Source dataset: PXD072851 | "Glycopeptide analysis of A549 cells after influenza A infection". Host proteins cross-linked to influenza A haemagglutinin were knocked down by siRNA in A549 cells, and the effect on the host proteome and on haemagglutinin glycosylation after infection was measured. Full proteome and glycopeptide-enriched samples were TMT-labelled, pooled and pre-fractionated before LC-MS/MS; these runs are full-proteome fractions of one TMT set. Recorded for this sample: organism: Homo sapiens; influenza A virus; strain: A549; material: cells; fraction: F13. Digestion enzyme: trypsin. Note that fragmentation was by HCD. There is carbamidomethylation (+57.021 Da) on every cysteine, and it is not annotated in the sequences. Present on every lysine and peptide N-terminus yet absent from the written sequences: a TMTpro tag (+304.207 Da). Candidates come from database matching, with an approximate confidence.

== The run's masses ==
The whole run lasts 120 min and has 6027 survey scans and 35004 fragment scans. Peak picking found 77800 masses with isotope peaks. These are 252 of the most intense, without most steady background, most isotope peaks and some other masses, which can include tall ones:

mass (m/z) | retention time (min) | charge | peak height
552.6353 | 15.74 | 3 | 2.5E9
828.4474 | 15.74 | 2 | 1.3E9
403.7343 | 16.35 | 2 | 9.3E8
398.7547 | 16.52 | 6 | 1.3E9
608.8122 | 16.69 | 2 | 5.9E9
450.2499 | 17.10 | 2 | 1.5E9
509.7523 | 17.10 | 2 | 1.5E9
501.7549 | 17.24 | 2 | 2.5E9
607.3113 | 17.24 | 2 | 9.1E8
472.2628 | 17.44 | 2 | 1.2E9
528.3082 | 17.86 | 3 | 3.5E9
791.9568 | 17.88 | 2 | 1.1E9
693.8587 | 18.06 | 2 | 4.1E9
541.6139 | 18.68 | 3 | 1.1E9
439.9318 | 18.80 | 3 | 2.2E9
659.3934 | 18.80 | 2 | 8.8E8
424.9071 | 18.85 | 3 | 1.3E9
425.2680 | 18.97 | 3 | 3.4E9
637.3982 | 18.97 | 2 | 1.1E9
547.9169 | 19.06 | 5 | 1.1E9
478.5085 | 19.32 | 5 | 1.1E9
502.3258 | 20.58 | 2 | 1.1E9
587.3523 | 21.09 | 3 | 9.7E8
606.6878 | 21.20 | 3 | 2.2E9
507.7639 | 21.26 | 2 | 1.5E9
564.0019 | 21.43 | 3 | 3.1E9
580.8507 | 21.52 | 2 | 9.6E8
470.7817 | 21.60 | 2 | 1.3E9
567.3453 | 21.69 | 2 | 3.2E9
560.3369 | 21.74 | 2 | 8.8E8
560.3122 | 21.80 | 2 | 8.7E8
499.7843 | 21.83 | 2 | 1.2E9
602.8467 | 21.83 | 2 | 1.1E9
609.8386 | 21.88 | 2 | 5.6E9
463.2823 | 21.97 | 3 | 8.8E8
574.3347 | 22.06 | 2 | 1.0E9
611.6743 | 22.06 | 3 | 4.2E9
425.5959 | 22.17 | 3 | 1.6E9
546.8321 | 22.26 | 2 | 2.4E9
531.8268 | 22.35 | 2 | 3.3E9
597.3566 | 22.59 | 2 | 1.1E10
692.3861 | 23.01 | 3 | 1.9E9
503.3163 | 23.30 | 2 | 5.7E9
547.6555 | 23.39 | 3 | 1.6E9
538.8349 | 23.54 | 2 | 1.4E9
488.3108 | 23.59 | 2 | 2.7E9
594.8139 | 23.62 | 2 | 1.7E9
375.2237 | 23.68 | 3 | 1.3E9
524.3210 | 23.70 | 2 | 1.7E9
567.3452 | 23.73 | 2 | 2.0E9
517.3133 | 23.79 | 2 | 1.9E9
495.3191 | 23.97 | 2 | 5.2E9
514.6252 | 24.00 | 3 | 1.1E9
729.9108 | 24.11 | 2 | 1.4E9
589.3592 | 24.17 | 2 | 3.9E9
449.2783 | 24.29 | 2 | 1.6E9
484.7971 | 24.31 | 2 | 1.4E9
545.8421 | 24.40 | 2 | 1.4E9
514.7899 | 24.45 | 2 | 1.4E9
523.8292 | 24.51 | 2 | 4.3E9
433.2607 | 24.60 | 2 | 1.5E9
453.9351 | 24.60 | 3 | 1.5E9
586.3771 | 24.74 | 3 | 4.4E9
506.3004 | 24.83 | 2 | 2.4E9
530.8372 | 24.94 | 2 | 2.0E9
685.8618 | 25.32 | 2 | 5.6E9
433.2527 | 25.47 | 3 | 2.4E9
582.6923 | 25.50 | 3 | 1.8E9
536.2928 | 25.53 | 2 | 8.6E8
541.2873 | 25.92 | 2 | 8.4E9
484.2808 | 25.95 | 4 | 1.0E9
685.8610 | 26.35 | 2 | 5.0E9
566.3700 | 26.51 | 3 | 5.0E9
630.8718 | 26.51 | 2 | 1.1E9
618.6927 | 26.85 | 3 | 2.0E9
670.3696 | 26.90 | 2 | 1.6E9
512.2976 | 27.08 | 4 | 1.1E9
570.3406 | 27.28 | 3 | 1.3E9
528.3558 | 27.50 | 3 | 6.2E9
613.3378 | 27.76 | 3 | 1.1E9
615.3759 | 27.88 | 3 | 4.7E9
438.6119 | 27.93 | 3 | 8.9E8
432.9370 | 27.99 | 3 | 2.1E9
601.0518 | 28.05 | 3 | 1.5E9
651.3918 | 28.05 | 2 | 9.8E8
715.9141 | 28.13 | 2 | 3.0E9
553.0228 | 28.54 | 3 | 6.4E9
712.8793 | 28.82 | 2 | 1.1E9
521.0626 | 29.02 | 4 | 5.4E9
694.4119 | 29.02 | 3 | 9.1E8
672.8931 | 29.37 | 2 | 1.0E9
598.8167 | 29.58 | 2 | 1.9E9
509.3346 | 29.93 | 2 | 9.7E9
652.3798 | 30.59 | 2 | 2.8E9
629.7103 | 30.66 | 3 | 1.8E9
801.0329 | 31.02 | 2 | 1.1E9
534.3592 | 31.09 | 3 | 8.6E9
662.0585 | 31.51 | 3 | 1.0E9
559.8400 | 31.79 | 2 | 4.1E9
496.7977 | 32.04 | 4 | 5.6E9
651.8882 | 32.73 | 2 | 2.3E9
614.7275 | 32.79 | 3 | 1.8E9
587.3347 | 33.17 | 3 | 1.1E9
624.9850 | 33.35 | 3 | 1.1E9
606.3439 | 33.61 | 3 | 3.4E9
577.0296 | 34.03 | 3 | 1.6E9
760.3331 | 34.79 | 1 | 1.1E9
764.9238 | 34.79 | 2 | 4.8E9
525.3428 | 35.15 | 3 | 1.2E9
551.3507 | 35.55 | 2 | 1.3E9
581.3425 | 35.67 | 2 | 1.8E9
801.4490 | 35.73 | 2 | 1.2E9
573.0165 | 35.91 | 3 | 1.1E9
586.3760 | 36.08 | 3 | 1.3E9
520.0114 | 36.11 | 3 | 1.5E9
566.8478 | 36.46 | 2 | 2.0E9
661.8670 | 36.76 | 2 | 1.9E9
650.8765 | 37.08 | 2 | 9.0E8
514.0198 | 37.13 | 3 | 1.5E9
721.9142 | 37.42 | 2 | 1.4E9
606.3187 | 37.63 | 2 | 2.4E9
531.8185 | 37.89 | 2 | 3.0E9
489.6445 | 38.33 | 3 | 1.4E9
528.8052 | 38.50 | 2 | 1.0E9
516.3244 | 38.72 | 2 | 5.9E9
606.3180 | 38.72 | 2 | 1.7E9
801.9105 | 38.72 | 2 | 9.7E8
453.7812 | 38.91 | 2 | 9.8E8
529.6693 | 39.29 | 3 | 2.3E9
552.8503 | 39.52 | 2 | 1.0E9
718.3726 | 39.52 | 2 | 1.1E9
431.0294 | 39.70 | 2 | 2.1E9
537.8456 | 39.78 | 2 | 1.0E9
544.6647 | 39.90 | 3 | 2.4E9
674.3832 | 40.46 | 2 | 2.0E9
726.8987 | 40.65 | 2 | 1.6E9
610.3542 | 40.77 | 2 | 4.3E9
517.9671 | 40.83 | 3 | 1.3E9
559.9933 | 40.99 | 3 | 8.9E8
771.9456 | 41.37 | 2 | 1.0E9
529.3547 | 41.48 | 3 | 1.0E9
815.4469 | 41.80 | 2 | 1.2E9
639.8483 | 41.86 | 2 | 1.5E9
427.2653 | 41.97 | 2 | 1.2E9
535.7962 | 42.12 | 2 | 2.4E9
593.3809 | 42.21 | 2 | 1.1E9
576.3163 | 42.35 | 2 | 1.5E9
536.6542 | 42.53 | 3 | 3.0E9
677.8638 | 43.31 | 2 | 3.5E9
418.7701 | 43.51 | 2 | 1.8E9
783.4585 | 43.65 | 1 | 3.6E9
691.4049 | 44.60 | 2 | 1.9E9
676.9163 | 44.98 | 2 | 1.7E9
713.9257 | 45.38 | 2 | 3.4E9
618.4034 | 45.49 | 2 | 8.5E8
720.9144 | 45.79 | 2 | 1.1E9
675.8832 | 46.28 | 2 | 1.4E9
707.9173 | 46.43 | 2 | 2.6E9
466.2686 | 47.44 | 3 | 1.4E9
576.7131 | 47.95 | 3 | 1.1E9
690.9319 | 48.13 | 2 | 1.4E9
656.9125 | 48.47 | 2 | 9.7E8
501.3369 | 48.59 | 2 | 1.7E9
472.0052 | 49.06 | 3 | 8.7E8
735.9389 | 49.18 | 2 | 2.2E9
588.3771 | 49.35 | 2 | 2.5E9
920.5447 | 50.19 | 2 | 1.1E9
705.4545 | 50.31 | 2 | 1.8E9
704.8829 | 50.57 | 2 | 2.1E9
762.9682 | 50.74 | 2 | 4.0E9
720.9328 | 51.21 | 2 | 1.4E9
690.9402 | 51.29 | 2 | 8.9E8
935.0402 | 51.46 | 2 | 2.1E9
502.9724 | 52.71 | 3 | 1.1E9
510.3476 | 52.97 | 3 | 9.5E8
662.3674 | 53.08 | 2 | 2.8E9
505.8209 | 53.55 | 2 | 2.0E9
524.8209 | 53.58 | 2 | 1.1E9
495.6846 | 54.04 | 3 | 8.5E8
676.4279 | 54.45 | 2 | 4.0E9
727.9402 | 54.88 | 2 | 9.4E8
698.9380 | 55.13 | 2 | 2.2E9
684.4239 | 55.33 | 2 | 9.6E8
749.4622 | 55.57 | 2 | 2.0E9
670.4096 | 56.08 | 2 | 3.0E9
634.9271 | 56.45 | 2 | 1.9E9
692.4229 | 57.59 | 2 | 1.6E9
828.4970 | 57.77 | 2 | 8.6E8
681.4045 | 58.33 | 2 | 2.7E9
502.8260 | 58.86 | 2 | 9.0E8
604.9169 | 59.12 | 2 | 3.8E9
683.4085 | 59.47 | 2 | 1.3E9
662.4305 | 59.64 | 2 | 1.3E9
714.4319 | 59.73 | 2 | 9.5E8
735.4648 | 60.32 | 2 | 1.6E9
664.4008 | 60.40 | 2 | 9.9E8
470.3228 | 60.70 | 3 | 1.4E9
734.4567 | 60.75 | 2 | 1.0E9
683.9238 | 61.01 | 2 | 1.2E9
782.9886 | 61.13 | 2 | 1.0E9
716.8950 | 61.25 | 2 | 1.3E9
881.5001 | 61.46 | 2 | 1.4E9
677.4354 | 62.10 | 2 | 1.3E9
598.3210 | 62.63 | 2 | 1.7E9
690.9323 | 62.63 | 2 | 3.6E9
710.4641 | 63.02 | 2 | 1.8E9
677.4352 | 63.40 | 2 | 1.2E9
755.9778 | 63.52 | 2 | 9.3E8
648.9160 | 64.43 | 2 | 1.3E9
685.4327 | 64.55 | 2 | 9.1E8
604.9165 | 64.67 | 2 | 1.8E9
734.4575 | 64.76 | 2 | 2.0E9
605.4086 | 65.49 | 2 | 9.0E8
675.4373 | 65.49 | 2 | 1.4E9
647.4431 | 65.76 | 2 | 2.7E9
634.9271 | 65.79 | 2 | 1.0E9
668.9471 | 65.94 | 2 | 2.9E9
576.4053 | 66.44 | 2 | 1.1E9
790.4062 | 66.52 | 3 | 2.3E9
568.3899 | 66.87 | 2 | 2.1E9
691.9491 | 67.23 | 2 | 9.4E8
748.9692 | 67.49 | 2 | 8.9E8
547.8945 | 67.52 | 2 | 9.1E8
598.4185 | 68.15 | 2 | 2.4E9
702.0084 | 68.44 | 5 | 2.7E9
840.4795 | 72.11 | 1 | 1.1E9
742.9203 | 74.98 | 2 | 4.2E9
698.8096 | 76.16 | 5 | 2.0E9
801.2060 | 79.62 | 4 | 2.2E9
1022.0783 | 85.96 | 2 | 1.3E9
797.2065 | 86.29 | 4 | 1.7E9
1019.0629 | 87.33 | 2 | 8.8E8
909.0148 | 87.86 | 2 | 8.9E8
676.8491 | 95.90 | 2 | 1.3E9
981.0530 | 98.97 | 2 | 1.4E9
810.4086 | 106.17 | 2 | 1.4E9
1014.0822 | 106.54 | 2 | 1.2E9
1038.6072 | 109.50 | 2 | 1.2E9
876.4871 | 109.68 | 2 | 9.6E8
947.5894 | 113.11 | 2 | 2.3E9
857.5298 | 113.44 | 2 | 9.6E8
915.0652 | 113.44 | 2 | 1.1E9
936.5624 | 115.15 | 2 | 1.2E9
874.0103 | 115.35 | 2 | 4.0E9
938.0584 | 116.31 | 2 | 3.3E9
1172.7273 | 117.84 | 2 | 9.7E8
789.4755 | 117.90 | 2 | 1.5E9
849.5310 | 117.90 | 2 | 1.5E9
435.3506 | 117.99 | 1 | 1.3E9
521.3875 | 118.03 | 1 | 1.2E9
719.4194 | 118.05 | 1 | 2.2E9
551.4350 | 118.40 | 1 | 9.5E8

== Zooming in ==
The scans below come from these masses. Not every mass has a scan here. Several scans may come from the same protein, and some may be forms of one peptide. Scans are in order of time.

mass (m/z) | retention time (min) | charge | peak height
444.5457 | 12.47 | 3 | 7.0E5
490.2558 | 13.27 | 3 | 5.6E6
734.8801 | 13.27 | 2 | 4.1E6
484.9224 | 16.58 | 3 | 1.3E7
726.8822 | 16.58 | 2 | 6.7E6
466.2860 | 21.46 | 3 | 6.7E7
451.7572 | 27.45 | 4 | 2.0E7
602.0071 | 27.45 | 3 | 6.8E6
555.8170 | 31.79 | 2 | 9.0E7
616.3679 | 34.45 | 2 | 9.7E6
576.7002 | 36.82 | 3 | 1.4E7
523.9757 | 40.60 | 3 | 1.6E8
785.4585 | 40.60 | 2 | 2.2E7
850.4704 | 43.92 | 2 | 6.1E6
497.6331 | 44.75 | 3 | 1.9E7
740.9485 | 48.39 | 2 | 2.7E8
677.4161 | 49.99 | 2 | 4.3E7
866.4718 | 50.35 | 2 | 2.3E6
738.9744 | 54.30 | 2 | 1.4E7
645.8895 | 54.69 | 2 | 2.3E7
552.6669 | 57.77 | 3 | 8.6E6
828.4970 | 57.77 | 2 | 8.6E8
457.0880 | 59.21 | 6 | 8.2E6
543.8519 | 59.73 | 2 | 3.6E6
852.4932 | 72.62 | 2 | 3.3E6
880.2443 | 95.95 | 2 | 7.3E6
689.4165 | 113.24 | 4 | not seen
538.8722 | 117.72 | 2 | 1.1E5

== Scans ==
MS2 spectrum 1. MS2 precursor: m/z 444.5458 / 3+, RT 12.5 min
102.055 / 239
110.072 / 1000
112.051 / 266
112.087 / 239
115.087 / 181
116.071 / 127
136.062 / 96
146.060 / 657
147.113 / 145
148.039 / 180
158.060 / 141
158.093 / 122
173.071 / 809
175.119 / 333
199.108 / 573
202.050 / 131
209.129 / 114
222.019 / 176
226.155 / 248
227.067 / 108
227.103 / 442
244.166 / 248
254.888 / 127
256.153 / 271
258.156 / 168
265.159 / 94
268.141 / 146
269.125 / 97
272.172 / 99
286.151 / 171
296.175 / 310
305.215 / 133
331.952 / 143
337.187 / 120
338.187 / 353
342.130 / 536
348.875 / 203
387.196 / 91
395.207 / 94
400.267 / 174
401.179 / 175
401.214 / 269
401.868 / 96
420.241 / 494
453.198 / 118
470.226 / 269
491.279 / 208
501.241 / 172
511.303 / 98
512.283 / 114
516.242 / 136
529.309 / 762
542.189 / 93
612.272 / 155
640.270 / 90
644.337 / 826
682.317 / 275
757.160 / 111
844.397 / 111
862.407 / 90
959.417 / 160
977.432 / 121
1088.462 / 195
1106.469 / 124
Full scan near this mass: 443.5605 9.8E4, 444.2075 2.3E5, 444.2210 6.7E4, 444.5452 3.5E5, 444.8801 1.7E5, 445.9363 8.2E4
Peptide: not identified

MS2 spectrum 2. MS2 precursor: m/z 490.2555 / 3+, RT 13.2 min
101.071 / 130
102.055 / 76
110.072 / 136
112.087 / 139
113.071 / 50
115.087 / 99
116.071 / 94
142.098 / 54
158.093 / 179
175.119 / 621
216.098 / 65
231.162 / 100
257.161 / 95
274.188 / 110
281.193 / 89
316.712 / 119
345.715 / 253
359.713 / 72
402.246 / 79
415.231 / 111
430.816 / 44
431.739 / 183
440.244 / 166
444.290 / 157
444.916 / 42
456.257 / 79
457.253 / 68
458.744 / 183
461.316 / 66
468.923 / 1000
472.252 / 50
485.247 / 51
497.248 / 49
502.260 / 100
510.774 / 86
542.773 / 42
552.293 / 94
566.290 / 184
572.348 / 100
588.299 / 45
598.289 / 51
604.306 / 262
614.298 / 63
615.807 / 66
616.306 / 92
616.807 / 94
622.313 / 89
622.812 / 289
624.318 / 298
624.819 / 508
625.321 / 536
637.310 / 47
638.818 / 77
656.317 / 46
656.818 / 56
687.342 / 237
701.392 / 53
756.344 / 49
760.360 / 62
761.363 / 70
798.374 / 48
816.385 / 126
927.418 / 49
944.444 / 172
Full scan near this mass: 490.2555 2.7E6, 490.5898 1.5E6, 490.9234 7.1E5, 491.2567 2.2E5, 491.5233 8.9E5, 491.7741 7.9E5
Peptide: RQEM[Oxidation]DSQVR
Chance of being right: 0.99
From: Huntingtin-interacting protein 1 (HIP1, O00291)
Explained peaks:
101.071,immonium Q
102.055,immonium E
112.087,immonium R-NH3
158.093,y1-NH3
175.119,y1
231.162,b1²⁺
257.161,y2-NH3
274.188,y2
359.713,b3²⁺
402.246,y3
461.316,b1
468.923,precursor-CH4SO³⁺
472.252,y4-NH3
572.348,b2-NH3
598.289,b7²⁺
604.306,y5
638.818,b8-H2O²⁺
687.342,y6-CH4SO
701.392,b3-NH3
816.385,y7-CH4SO
944.444,y8-CH4SO

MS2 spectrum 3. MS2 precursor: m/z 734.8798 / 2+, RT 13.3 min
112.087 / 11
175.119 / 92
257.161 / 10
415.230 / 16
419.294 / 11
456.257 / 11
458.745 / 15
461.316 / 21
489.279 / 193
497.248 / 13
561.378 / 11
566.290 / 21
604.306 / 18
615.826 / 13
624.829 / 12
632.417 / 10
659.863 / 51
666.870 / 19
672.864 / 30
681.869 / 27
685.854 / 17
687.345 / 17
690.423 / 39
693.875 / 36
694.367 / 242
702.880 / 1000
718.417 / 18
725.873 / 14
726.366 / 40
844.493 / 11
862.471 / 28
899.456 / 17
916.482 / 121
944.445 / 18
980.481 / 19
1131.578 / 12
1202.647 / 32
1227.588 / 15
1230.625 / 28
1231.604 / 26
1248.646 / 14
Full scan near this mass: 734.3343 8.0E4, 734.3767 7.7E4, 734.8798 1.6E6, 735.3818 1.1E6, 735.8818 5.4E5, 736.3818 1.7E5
The same neutral mass as scan 2, at another charge and at about the same time. Shared peaks include that scan's b1, y1 and y5.
Peptide: RQEM[Oxidation]DSQVR
Chance of being right: 0.99
From: Huntingtin-interacting protein 1 (HIP1, O00291)
Explained peaks:
112.087,immonium R-NH3
175.119,y1
257.161,y2-NH3
461.316,b1
489.279,y4
561.378,a2
604.306,y5
687.345,y6-CH4SO
690.423,a3
702.880,precursor-CH4SO²⁺
718.417,b3
725.873,precursor-H2O²⁺
726.366,precursor-NH3²⁺
916.482,b5-CH4SO
944.445,y8-CH4SO
980.481,b5
1131.578,b7-CH4SO

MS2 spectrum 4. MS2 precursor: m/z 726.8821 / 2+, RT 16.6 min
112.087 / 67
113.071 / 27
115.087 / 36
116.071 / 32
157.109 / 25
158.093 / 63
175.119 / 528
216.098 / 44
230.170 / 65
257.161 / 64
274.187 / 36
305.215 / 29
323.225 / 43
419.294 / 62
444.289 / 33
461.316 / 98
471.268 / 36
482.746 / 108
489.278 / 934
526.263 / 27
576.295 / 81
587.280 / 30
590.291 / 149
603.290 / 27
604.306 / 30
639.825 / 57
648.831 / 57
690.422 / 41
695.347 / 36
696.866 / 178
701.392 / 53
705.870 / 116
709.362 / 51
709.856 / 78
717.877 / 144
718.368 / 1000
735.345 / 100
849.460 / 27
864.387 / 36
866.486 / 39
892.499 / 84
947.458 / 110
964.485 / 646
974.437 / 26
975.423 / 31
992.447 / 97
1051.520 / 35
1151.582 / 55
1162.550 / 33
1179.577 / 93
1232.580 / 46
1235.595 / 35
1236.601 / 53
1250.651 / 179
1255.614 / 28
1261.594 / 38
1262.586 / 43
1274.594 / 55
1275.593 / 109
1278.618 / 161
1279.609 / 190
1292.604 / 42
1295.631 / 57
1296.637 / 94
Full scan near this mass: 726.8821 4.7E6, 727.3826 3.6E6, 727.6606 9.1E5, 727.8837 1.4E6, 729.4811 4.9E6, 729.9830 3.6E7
Relative to scan 2, the neutral mass is about 16.00 Da lighter. Shared peaks include scan 2's b1, y1, y2 and y5. Moved by the same mass, divided by the ion's charge: that scan's b7²⁺ to 590.291.
Peptide: RQEMDSQVR
Chance of being right: 0.99
From: Huntingtin-interacting protein 1 (HIP1, O00291)
Explained peaks:
112.087,immonium R-NH3
157.109,y1-H2O
158.093,y1-NH3
175.119,y1
216.098,int(SQ)
257.161,y2-NH3
274.187,y2
305.215,tag ion
461.316,b1
471.268,y4-H2O
482.746,b5²⁺
489.278,y4
526.263,b6²⁺
587.280,y5-NH3
590.291,b7²⁺
604.306,y5
639.825,b8²⁺
690.422,a3
701.392,b3-NH3
717.877,precursor-H2O²⁺
718.368,precursor-NH3²⁺
735.345,y6
849.460,b4
864.387,y7
947.458,b5-NH3
964.485,b5
974.437,y8-H2O
975.423,y8-NH3
992.447,y8
1051.520,b6
1151.582,a7
1162.550,b7-NH3
1179.577,b7

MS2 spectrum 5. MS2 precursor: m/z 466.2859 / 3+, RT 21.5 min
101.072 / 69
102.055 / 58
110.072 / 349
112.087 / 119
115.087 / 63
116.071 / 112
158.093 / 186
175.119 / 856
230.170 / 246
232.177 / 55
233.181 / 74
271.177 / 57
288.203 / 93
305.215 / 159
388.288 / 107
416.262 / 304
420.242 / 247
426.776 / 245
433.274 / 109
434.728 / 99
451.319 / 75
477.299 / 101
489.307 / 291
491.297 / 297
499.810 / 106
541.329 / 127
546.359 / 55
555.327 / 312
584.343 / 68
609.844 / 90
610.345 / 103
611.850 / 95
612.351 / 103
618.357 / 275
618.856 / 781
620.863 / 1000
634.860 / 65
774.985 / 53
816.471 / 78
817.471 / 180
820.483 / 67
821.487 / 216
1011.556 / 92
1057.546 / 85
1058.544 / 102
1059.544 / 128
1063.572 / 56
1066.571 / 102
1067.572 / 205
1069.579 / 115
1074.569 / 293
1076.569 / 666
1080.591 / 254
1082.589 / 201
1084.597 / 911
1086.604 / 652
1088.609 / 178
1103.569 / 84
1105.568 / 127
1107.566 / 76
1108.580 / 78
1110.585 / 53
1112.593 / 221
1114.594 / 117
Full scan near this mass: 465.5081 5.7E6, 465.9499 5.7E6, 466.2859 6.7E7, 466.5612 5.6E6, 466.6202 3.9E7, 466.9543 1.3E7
Peptide: unknown

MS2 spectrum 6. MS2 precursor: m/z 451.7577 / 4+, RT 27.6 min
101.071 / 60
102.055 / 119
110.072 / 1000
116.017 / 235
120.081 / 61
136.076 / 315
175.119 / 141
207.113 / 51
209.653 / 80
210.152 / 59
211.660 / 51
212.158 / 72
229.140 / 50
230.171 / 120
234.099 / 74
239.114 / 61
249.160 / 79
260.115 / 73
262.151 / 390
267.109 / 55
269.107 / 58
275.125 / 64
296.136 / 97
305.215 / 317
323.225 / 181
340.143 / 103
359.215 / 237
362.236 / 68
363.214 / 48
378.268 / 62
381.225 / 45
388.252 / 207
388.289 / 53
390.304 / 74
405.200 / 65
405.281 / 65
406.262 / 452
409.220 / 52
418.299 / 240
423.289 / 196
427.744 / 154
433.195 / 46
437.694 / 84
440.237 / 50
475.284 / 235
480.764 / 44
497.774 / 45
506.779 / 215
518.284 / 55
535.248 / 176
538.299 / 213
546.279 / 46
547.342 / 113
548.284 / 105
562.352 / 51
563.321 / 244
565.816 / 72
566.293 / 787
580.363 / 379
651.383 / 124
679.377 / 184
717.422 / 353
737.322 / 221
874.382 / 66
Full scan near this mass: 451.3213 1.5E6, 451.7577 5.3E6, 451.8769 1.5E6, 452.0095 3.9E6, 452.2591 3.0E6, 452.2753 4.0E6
Peptide: TCILGTHHEK
Chance of being right: 0.99
From: Huntingtin-interacting protein 1 (HIP1, O00291)
Explained peaks:
102.055,immonium E
110.072,immonium H
239.114,int(TH)
267.109,int(HE)
275.125,int(HH)
296.136,int(GTH)
305.215,tag ion
359.215,y3²⁺
378.268,a1
406.262,b1
409.220,int(LGTH)
427.744,y4²⁺
433.195,int(GTHH)
497.774,y6-H2O²⁺
506.779,y6²⁺
538.299,a2
548.284,b2-H2O
562.352,y2-H2O
563.321,y7²⁺
566.293,b2
580.363,y2
651.383,a3
679.377,b3
717.422,y3

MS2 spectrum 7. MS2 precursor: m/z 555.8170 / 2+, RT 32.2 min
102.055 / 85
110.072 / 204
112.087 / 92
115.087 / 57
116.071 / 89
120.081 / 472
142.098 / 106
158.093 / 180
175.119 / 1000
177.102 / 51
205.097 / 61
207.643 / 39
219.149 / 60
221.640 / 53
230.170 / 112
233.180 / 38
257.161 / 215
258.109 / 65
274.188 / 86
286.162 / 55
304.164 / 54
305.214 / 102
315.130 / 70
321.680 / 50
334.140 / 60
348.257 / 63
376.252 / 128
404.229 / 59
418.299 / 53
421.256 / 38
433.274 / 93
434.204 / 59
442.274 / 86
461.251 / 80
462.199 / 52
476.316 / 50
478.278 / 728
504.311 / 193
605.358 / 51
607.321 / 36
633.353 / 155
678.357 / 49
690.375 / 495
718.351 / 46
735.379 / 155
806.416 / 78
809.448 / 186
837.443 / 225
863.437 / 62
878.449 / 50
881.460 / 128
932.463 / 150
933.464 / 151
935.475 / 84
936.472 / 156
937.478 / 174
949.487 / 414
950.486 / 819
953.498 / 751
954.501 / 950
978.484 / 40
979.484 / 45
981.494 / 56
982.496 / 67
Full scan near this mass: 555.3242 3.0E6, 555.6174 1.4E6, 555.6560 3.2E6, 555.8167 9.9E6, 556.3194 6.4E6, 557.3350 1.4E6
Peptide: AGAEGFVR
Chance of being right: 0.99
From: Protein HTATIP2 (HTATIP2, Q9BUP3)
Explained peaks:
102.055,immonium E
112.087,immonium R-NH3
120.081,immonium F
158.093,y1-NH3
175.119,y1
177.102,int(GF-CO)
205.097,int(GF)
257.161,y2-NH3
258.109,int(GAE)
274.188,y2
304.164,y5²⁺
305.214,tag ion
315.130,int(GAEG)
334.140,int(EGF)
348.257,a1
376.252,b1
404.229,y3-NH3
421.256,y3
433.274,b2
461.251,y4-NH3
476.316,a3
478.278,y4
504.311,b3
605.358,a4
607.321,y5
633.353,b4
678.357,y6
690.375,b5
718.351,y7-NH3
735.379,y7
809.448,a6
837.443,b6

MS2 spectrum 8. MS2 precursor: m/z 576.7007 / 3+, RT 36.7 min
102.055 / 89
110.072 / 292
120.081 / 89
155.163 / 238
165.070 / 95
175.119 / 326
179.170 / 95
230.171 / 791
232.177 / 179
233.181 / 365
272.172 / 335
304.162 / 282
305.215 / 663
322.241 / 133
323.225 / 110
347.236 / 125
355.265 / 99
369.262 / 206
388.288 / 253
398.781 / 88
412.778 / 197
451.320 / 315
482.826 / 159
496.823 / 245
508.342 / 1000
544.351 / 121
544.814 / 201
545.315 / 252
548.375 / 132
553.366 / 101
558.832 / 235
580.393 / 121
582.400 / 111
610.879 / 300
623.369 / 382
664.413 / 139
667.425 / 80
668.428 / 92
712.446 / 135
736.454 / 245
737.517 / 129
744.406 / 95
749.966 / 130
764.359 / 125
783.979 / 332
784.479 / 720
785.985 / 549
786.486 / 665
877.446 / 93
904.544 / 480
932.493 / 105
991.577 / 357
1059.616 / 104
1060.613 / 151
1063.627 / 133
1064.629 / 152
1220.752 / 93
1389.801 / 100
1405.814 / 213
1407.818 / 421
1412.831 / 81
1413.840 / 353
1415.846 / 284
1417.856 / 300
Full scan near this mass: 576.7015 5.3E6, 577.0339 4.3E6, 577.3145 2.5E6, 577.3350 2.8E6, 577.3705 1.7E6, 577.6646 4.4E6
Peptide: KSPALDGK
Chance of being right: 0.99
From: Inositol hexakisphosphate and diphosphoinositol-pentakisphosphate kinase 1 (PPIP5K1, Q6PFW1) (or a close relative)
Explained peaks:
305.215,tag ion
369.262,b1²⁺
412.778,b2²⁺
451.320,y1
496.823,b4²⁺
508.342,y2
553.366,b5²⁺
610.879,b6²⁺
623.369,y3
736.454,y4
737.517,b1
904.544,y6
991.577,y7
1220.752,b6

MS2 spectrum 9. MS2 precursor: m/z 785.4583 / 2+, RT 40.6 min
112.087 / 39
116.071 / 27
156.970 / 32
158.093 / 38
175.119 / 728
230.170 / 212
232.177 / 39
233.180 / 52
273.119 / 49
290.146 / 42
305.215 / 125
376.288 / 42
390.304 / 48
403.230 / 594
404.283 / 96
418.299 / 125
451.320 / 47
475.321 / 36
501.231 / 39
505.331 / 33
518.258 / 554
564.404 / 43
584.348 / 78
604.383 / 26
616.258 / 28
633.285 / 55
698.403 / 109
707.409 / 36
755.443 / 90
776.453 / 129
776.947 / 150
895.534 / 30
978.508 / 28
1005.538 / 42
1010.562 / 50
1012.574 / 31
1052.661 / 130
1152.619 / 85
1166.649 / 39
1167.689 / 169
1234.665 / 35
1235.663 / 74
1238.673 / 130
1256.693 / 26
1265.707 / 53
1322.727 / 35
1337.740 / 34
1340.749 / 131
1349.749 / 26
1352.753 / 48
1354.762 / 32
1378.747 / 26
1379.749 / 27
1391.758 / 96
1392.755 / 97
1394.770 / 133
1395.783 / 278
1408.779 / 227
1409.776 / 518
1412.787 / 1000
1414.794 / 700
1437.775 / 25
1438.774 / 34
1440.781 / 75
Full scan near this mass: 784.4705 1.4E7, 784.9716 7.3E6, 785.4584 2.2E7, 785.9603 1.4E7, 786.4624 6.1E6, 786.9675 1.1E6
Peptide: LSKDDIDR
Chance of being right: 0.99
From: Heat shock-related 70 kDa protein 2 (HSPA2, P54652)
Explained peaks:
112.087,immonium R-NH3
158.093,y1-NH3
175.119,y1
273.119,y2-NH3
290.146,y2
305.215,tag ion
390.304,a1
403.230,y3
418.299,b1
501.231,y4-NH3
505.331,b2
518.258,y4
584.348,b5²⁺
616.258,y5-NH3
633.285,y5
698.403,b7²⁺
776.453,precursor-H2O²⁺
776.947,precursor-NH3²⁺
1052.661,b4
1152.619,y7
1167.689,b5

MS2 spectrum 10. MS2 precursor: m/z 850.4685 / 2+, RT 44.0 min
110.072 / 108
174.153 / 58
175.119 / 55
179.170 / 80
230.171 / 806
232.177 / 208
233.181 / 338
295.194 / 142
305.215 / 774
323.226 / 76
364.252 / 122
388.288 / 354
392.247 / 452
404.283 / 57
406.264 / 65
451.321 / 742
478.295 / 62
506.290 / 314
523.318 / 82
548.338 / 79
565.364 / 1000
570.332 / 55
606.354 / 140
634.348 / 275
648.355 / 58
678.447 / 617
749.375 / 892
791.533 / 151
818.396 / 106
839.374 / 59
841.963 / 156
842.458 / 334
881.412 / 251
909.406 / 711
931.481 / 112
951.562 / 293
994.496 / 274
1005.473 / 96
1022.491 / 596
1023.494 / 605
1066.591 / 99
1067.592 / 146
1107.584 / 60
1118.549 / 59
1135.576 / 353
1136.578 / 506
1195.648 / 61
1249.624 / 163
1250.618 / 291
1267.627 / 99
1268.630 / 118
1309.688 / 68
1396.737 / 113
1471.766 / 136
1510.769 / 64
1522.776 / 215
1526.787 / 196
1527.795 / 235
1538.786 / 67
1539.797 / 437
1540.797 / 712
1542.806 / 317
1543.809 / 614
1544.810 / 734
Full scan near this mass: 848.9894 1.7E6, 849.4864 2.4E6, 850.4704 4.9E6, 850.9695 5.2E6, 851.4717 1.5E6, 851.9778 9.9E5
Peptide: SNQDCIINK
Chance of being right: 0.99
From: Nuclear receptor subfamily 2 group C member 2 (NR2C2, P49116)
Explained peaks:
305.215,tag ion
364.252,a1
392.247,b1
451.321,y1
478.295,a2
506.290,b2
548.338,y2-NH3
565.364,y2
606.354,a3
634.348,b3
678.447,y3
749.375,b4
791.533,y4
841.963,precursor-NH3²⁺
881.412,a5
909.406,b5
951.562,y5
994.496,a6
1005.473,b6-NH3
1022.491,b6
1023.494,b6+i
1066.591,y6
1107.584,a7
1118.549,b7-NH3
1135.576,b7
1249.624,b8

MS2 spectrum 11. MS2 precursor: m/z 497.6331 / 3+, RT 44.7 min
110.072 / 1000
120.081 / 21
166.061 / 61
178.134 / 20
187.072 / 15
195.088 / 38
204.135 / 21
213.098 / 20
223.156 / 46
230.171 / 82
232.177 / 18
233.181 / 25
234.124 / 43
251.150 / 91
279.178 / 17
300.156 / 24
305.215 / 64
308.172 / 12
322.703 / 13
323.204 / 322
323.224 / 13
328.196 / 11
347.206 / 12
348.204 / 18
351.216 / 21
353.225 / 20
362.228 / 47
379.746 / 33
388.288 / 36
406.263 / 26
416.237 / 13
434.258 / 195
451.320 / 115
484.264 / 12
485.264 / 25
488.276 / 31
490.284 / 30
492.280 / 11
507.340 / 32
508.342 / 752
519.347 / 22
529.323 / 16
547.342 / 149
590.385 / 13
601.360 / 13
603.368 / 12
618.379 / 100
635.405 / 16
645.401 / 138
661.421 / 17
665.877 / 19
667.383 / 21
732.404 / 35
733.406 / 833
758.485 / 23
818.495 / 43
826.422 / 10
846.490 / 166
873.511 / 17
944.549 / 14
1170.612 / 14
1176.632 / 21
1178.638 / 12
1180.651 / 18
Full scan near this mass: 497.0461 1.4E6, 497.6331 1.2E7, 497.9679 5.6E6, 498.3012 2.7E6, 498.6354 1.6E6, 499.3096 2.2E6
Peptide: ELADLHGK
Chance of being right: 0.99
From: 5-aminolevulinate synthase, non-specific, mitochondrial (ALAS1, P13196)
Explained peaks:
110.072,immonium H
187.072,int(AD)
195.088,int(HG)
223.156,int(LH-CO)
251.150,int(LH)
300.156,int(LAD)
305.215,tag ion
308.172,int(LHG)
323.204,y3²⁺
379.746,y4²⁺
406.263,a1
434.258,b1
451.320,y1
492.280,b6²⁺
508.342,y2
519.347,a2
529.323,y7²⁺
547.342,b2
590.385,a3
618.379,b3
645.401,y3
733.406,b4
758.485,y4
818.495,a5
846.490,b5
873.511,y5
944.549,y6

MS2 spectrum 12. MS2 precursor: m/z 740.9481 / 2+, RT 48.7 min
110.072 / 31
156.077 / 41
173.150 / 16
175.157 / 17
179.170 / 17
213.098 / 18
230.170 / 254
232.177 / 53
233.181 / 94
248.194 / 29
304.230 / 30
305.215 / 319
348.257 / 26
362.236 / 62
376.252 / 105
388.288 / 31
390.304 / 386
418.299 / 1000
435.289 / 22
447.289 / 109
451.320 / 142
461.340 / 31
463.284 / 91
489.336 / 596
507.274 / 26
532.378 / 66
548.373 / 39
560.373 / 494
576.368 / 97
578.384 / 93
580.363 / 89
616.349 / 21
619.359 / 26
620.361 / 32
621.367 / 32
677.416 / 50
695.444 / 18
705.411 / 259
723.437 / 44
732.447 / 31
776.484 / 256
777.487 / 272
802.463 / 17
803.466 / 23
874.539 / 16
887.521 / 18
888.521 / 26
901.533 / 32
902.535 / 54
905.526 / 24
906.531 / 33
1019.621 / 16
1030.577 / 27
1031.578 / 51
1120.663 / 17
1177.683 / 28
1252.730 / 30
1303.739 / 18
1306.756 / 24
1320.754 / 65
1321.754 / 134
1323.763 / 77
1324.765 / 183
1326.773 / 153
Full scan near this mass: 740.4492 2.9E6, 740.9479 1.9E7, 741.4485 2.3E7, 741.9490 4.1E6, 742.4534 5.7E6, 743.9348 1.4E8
Peptide: GTLEPVEK
Chance of being right: 0.99
From: Heat shock-related 70 kDa protein 2 (HSPA2, P54652) (or a close relative)
Explained peaks:
305.215,tag ion
362.236,b1
435.289,a2
451.320,y1
463.284,b2
548.373,a3
576.368,b3
580.363,y2
677.416,a4
705.411,b4
776.484,y4
802.463,b5
887.521,y5-H2O
901.533,b6
905.526,y5
1030.577,b7

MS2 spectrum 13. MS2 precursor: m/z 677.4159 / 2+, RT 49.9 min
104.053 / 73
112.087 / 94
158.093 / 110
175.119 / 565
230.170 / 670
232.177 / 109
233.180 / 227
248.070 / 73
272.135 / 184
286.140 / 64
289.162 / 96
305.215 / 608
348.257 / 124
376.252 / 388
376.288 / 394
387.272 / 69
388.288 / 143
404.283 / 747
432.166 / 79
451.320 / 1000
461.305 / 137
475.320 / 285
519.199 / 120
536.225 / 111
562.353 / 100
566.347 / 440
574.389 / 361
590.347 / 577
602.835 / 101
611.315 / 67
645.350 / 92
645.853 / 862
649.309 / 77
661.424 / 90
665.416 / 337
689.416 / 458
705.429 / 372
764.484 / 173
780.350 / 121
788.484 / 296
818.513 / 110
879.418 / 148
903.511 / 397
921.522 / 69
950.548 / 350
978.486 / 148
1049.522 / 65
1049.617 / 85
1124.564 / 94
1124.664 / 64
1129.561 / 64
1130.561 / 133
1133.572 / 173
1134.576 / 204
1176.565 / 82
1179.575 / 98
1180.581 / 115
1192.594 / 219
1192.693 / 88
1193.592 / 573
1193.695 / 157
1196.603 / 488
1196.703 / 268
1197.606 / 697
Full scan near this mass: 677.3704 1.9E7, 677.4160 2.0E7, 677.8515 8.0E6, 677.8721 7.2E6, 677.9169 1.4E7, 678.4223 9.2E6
Peptide: VGEVVDK
Chance of being right: 0.99
From: Protein SAAL1 (SAAL1, Q96ER3)
Explained peaks:
286.140,int(GEV)
305.215,tag ion
376.288,a1
404.283,b1
451.320,y1
461.305,b2
562.353,a3
566.347,y2
590.347,b3
661.424,a4
665.416,y3
689.416,b4
764.484,y4
788.484,b5
903.511,b6
950.548,y6
Probably mixed in: AVVMISCNR (2+, m/z 677.37): y1 175.119, y2 289.162, b2 475.320, y4 536.225, b3 574.389, y5 649.309, b4 705.429, y6 780.350, b5 818.513, y7 879.418, y8 978.486

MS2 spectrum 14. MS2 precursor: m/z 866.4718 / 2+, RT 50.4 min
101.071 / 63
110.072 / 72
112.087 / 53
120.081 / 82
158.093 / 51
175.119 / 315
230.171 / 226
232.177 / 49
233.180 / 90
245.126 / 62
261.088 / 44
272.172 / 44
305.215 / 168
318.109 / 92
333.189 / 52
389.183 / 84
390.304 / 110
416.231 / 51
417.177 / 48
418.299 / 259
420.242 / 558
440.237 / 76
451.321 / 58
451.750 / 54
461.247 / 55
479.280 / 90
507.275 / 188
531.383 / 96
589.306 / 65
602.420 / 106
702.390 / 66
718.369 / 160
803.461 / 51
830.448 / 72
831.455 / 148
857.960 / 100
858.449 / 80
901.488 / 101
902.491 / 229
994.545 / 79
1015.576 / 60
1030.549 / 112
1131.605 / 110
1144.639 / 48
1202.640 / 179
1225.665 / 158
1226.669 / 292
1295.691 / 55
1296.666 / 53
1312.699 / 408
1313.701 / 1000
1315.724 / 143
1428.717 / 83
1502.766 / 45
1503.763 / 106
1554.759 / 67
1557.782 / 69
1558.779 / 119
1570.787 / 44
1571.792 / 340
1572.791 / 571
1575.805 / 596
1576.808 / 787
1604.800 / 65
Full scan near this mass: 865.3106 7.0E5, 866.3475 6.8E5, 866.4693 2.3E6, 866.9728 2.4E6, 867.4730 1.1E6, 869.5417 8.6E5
Peptide: DSPNLAQLQQASR
Chance of being right: 0.99
From: Huntingtin-interacting protein 1 (HIP1, O00291)
Explained peaks:
101.071,immonium Q
112.087,immonium R-NH3
158.093,y1-NH3
175.119,y1
245.126,y2-NH3
305.215,tag ion
333.189,y3
420.242,b1
461.247,y4
479.280,a2
507.275,b2
589.306,y5
702.390,y6
718.369,b4
803.461,a5
830.448,y7
831.455,b5
857.960,precursor-NH3²⁺
901.488,y8
902.491,b6
1030.549,b7
1225.665,y11
1312.699,y12

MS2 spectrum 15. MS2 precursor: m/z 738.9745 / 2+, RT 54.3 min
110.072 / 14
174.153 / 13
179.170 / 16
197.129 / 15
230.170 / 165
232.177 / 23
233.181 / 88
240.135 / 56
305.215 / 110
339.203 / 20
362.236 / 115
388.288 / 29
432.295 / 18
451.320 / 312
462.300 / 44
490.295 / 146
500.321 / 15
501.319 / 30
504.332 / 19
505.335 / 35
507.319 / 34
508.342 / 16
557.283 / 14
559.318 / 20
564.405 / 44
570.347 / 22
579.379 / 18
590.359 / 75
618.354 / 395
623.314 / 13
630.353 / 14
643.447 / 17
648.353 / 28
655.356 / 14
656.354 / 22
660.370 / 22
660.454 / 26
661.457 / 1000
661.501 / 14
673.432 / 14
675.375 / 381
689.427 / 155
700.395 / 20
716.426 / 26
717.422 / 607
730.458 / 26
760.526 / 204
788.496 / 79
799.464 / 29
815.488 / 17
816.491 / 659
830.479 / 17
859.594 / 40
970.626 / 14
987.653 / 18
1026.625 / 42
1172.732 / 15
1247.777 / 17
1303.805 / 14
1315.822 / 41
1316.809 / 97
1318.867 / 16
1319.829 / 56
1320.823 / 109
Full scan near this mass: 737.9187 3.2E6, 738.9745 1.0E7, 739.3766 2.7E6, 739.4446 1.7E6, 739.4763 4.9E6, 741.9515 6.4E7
Peptide: GQQVVPLK
Chance of being right: 0.99
From: Periplakin (PPL, O60437)
Explained peaks:
197.129,int(VP)
305.215,tag ion
362.236,b1
451.320,y1
462.300,a2
490.295,b2
564.405,y2
590.359,a3
618.354,b3
643.447,y3-H2O
661.457,y3
689.427,a4
700.395,b4-NH3
717.422,b4
730.458,precursor-NH3²⁺
760.526,y4
788.496,a5
799.464,b5-NH3
816.491,b5
859.594,y5
970.626,y6-NH3
987.653,y6
1026.625,b7

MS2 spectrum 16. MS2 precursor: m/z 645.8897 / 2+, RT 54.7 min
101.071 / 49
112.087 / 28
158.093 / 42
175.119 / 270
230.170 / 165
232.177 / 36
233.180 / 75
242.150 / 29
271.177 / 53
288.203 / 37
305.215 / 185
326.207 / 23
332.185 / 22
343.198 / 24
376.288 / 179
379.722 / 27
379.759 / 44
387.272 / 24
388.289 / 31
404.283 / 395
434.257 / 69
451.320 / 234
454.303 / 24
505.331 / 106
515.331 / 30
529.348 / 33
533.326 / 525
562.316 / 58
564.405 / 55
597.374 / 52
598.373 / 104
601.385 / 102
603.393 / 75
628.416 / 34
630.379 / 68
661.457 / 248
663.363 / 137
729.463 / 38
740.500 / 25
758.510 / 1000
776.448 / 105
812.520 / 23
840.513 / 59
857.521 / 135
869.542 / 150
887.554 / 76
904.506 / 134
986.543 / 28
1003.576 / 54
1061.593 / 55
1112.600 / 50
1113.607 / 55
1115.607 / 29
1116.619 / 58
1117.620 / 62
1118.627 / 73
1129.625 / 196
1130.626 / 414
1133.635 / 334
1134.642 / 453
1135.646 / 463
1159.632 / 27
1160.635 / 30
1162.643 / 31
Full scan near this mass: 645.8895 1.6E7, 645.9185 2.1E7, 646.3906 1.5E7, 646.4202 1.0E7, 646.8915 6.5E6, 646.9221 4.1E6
Peptide: EQTLQVLR
Chance of being right: 0.99
From: Dolichyl pyrophosphate Man9GlcNAc2 alpha-1,3-glucosyltransferase (ALG6, Q9Y672)
Explained peaks:
101.071,immonium Q
112.087,immonium R-NH3
158.093,y1-NH3
175.119,y1
271.177,y2-NH3
288.203,y2
305.215,tag ion
387.272,y3
434.257,b1
515.331,y4
562.316,b2
628.416,y5
663.363,b3
729.463,y6
776.448,b4
857.521,y7
904.506,b5
986.543,b6-NH3
1003.576,b6

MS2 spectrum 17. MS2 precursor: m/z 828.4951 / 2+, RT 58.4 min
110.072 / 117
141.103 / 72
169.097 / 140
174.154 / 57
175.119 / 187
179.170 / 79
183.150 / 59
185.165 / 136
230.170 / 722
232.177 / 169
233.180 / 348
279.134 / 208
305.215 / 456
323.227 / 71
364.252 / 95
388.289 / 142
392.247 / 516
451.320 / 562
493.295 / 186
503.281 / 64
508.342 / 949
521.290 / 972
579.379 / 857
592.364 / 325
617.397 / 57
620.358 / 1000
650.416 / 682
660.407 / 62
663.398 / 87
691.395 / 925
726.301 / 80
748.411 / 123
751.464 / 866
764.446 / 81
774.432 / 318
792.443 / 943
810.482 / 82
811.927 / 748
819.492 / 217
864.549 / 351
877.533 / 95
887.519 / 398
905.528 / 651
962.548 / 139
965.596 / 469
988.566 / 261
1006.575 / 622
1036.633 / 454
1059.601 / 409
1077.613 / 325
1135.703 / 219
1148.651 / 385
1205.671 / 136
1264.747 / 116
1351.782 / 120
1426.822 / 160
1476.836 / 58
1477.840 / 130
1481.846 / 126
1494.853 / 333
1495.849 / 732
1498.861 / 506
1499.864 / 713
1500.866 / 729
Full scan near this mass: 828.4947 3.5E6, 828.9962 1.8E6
Peptide: SEVATLTAAGK
Chance of being right: 0.99
From: ATP synthase F(1) complex subunit gamma, mitochondrial (ATP5F1C, P36542)
Explained peaks:
305.215,tag ion
364.252,a1
392.247,b1
451.320,y1
493.295,a2
503.281,b2-H2O
508.342,y2
521.290,b2
579.379,y3
592.364,a3
620.358,b3
650.416,y4
663.398,a4
691.395,b4
751.464,y5
764.446,a5
774.432,b5-H2O
792.443,b5
819.492,precursor-H2O²⁺
864.549,y6
877.533,a6
887.519,b6-H2O
905.528,b6
965.596,y7
988.566,b7-H2O
1006.575,b7
1036.633,y8
1059.601,b8-H2O
1077.613,b8
1135.703,y9
1148.651,b9
1205.671,b10
1264.747,y10

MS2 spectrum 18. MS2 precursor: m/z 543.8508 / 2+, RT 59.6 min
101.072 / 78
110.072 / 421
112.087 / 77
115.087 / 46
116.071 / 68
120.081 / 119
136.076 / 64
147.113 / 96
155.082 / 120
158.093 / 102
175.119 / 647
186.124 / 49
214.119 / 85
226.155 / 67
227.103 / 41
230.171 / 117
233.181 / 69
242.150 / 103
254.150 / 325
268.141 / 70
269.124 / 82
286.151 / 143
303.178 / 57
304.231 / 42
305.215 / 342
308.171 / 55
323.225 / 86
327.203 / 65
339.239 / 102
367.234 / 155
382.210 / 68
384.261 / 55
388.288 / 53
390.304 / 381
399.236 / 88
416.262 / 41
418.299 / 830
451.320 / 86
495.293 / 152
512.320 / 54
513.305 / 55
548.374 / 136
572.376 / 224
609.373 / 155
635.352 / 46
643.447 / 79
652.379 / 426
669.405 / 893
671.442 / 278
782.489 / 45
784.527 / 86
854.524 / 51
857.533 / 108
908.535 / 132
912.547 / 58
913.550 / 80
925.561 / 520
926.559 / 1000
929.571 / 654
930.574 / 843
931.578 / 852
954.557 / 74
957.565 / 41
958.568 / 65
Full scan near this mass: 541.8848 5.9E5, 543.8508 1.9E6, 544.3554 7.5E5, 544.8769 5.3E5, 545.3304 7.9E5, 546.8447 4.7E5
Peptide: IPGVLQR
Chance of being right: 0.80
From: Heparan-alpha-glucosaminide N-acetyltransferase (HGSNAT, Q68CP4), if the peptide is right
Explained peaks:
101.072,immonium Q
112.087,immonium R-NH3
158.093,y1-NH3
175.119,y1
254.150,int(PGV)
286.151,y2-NH3
303.178,y2
305.215,tag ion
367.234,int(PGVL)
390.304,a1
399.236,y3-NH3
416.262,y3
418.299,b1
495.293,int(PGVLQ)
572.376,b3
643.447,a4
652.379,y6-NH3
669.405,y6
671.442,b4
784.527,b5

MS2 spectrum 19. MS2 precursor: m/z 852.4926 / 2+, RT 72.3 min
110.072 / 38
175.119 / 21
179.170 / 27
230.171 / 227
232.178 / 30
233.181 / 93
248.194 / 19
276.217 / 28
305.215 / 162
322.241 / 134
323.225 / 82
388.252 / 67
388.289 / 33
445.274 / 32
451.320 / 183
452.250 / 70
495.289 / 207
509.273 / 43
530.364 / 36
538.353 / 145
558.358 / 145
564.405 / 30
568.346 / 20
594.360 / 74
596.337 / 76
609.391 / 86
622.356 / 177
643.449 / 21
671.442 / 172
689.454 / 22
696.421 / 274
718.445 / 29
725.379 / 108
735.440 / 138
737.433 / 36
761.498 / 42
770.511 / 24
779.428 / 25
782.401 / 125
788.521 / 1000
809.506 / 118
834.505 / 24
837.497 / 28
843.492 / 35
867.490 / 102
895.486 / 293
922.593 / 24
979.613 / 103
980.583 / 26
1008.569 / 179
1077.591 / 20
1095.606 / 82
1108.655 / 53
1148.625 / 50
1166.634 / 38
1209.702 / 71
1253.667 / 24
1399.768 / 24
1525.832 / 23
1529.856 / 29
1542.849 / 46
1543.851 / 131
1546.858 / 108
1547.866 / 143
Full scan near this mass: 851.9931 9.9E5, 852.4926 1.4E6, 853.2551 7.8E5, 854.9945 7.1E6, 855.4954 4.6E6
Peptide: W[Trp->Kynurenin]TEGLISASK
Chance of being right: 0.90
From: Huntingtin-interacting protein 1 (HIP1, O00291) (or a close relative)
Explained peaks:
305.215,tag ion
451.320,y1
495.289,b1
538.353,y2
568.346,a2
596.337,b2
609.391,y3
696.421,y4
725.379,b3
782.401,b4
809.506,y5
843.492,precursor-H2O²⁺
867.490,a5
895.486,b5
922.593,y6
979.613,y7
1008.569,b6
1077.591,b7-H2O
1095.606,b7
1108.655,y8
1148.625,b8-H2O
1166.634,b8
1209.702,y9
1253.667,b9

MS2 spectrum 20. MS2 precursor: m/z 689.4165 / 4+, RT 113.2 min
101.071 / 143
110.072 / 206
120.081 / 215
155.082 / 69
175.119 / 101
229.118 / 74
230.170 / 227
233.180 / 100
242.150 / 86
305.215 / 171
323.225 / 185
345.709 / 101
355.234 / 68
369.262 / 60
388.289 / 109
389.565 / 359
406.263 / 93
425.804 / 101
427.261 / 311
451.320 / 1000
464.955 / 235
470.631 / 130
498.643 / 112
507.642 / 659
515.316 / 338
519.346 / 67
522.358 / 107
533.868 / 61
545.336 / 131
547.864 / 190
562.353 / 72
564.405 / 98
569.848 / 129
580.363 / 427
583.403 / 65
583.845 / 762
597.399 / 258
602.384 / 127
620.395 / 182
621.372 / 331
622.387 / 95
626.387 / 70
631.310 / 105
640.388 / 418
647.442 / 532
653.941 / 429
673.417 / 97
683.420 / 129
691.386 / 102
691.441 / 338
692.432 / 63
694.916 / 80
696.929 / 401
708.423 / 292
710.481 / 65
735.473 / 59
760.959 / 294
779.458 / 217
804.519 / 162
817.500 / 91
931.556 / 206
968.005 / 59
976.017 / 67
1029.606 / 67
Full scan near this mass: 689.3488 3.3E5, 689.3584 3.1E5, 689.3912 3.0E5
Peptide: KYEHLLQLLDLAQEK isolated at M+1
Chance of being right: 0.99
From: Periplakin (PPL, O60437)
Explained peaks:
101.071,immonium Q
110.072,immonium H
229.118,int(LD)
242.150,int(LQ)
305.215,tag ion
345.709,y3-H2O²⁺
355.234,int(LLQ)
369.262,b1²⁺
389.565,b4³⁺
427.261,b5³⁺
451.320,y1
464.955,b6³⁺
507.642,b7³⁺
515.316,b3²⁺
545.336,b8³⁺
562.353,y2-H2O
580.363,y2
583.845,b4²⁺
621.372,b10³⁺
640.388,b5²⁺
696.929,b6²⁺
708.423,y3
760.959,b7²⁺
779.458,y4
817.500,b8²⁺
931.556,b10²⁺

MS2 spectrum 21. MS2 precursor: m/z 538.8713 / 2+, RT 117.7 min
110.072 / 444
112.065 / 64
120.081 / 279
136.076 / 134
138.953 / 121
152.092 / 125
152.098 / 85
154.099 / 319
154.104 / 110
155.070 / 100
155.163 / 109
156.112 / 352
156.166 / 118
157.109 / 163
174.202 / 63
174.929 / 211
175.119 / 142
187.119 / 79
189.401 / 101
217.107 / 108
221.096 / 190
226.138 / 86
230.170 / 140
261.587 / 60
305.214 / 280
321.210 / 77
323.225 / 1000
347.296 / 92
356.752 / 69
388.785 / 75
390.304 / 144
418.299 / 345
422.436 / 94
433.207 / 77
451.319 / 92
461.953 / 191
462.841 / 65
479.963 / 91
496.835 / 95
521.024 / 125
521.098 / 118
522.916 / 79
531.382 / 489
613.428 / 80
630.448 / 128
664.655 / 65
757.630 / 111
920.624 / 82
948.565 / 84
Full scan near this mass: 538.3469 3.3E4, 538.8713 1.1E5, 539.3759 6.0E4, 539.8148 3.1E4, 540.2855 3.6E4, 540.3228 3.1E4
Peptide: no peptide assigned

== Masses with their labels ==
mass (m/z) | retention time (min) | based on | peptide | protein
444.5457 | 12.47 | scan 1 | no label | -
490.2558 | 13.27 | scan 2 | RQEM[Oxidation]DSQVR | HIP1
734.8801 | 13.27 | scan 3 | RQEM[Oxidation]DSQVR | HIP1
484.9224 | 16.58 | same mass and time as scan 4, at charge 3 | RQEMDSQVR | HIP1
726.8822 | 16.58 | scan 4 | RQEMDSQVR | HIP1
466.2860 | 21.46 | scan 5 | no label | -
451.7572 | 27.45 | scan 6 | TCILGTHHEK | HIP1
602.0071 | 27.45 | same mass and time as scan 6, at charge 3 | TCILGTHHEK | HIP1
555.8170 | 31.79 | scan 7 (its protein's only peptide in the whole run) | AGAEGFVR | HTATIP2 (rests on one peptide)
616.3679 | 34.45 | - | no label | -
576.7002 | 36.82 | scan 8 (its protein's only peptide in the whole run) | KSPALDGK | PPIP5K1 (or a close relative) (rests on one peptide)
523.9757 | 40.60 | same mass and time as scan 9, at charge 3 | LSKDDIDR | HSPA2
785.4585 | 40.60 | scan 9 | LSKDDIDR | HSPA2
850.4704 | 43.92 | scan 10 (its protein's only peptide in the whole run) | SNQDCIINK | NR2C2 (rests on one peptide)
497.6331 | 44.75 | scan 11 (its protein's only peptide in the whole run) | ELADLHGK | ALAS1 (rests on one peptide)
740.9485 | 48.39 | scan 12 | GTLEPVEK | HSPA2 (or a close relative)
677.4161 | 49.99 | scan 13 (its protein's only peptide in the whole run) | VGEVVDK | SAAL1 (rests on one peptide)
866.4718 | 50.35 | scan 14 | DSPNLAQLQQASR | HIP1
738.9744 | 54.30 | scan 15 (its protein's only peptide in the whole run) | GQQVVPLK | PPL (rests on one peptide)
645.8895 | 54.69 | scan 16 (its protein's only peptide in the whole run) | EQTLQVLR | ALG6 (rests on one peptide)
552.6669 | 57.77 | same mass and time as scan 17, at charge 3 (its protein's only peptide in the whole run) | SEVATLTAAGK | ATP5F1C (rests on one peptide)
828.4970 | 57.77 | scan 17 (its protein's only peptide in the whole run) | SEVATLTAAGK | ATP5F1C (rests on one peptide)
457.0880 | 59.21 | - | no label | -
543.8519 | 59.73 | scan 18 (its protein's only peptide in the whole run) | IPGVLQR (uncertain) | HGSNAT, if the peptide is right (rests on one peptide)
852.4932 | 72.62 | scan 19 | W[Trp->Kynurenin]TEGLISASK | HIP1 (or a close relative)
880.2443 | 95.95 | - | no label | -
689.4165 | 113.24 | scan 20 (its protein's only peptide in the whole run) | KYEHLLQLLDLAQEK isolated at M+1 | PPL (rests on one peptide)
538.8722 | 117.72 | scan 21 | no label | -

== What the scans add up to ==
- Scans 2, 3, 4, 6, 14 and 19: 4 peptides of Huntingtin-interacting protein 1 (HIP1, O00291). These scans cover residues 62-71, 868-877, 928-940 and 978-986 of its 1037 residues. 1 of the peptides could also come from a close relative.
- Scans 9 and 12: 2 peptides of Heat shock-related 70 kDa protein 2 (HSPA2, P54652). These scans cover residues 315-322 and 513-520 of its 639 residues. 1 of the peptides could also come from a close relative.
- Scans 15 and 20: 2 peptides of Periplakin (PPL, O60437). These scans cover residues 385-392 and 596-610 of its 1756 residues.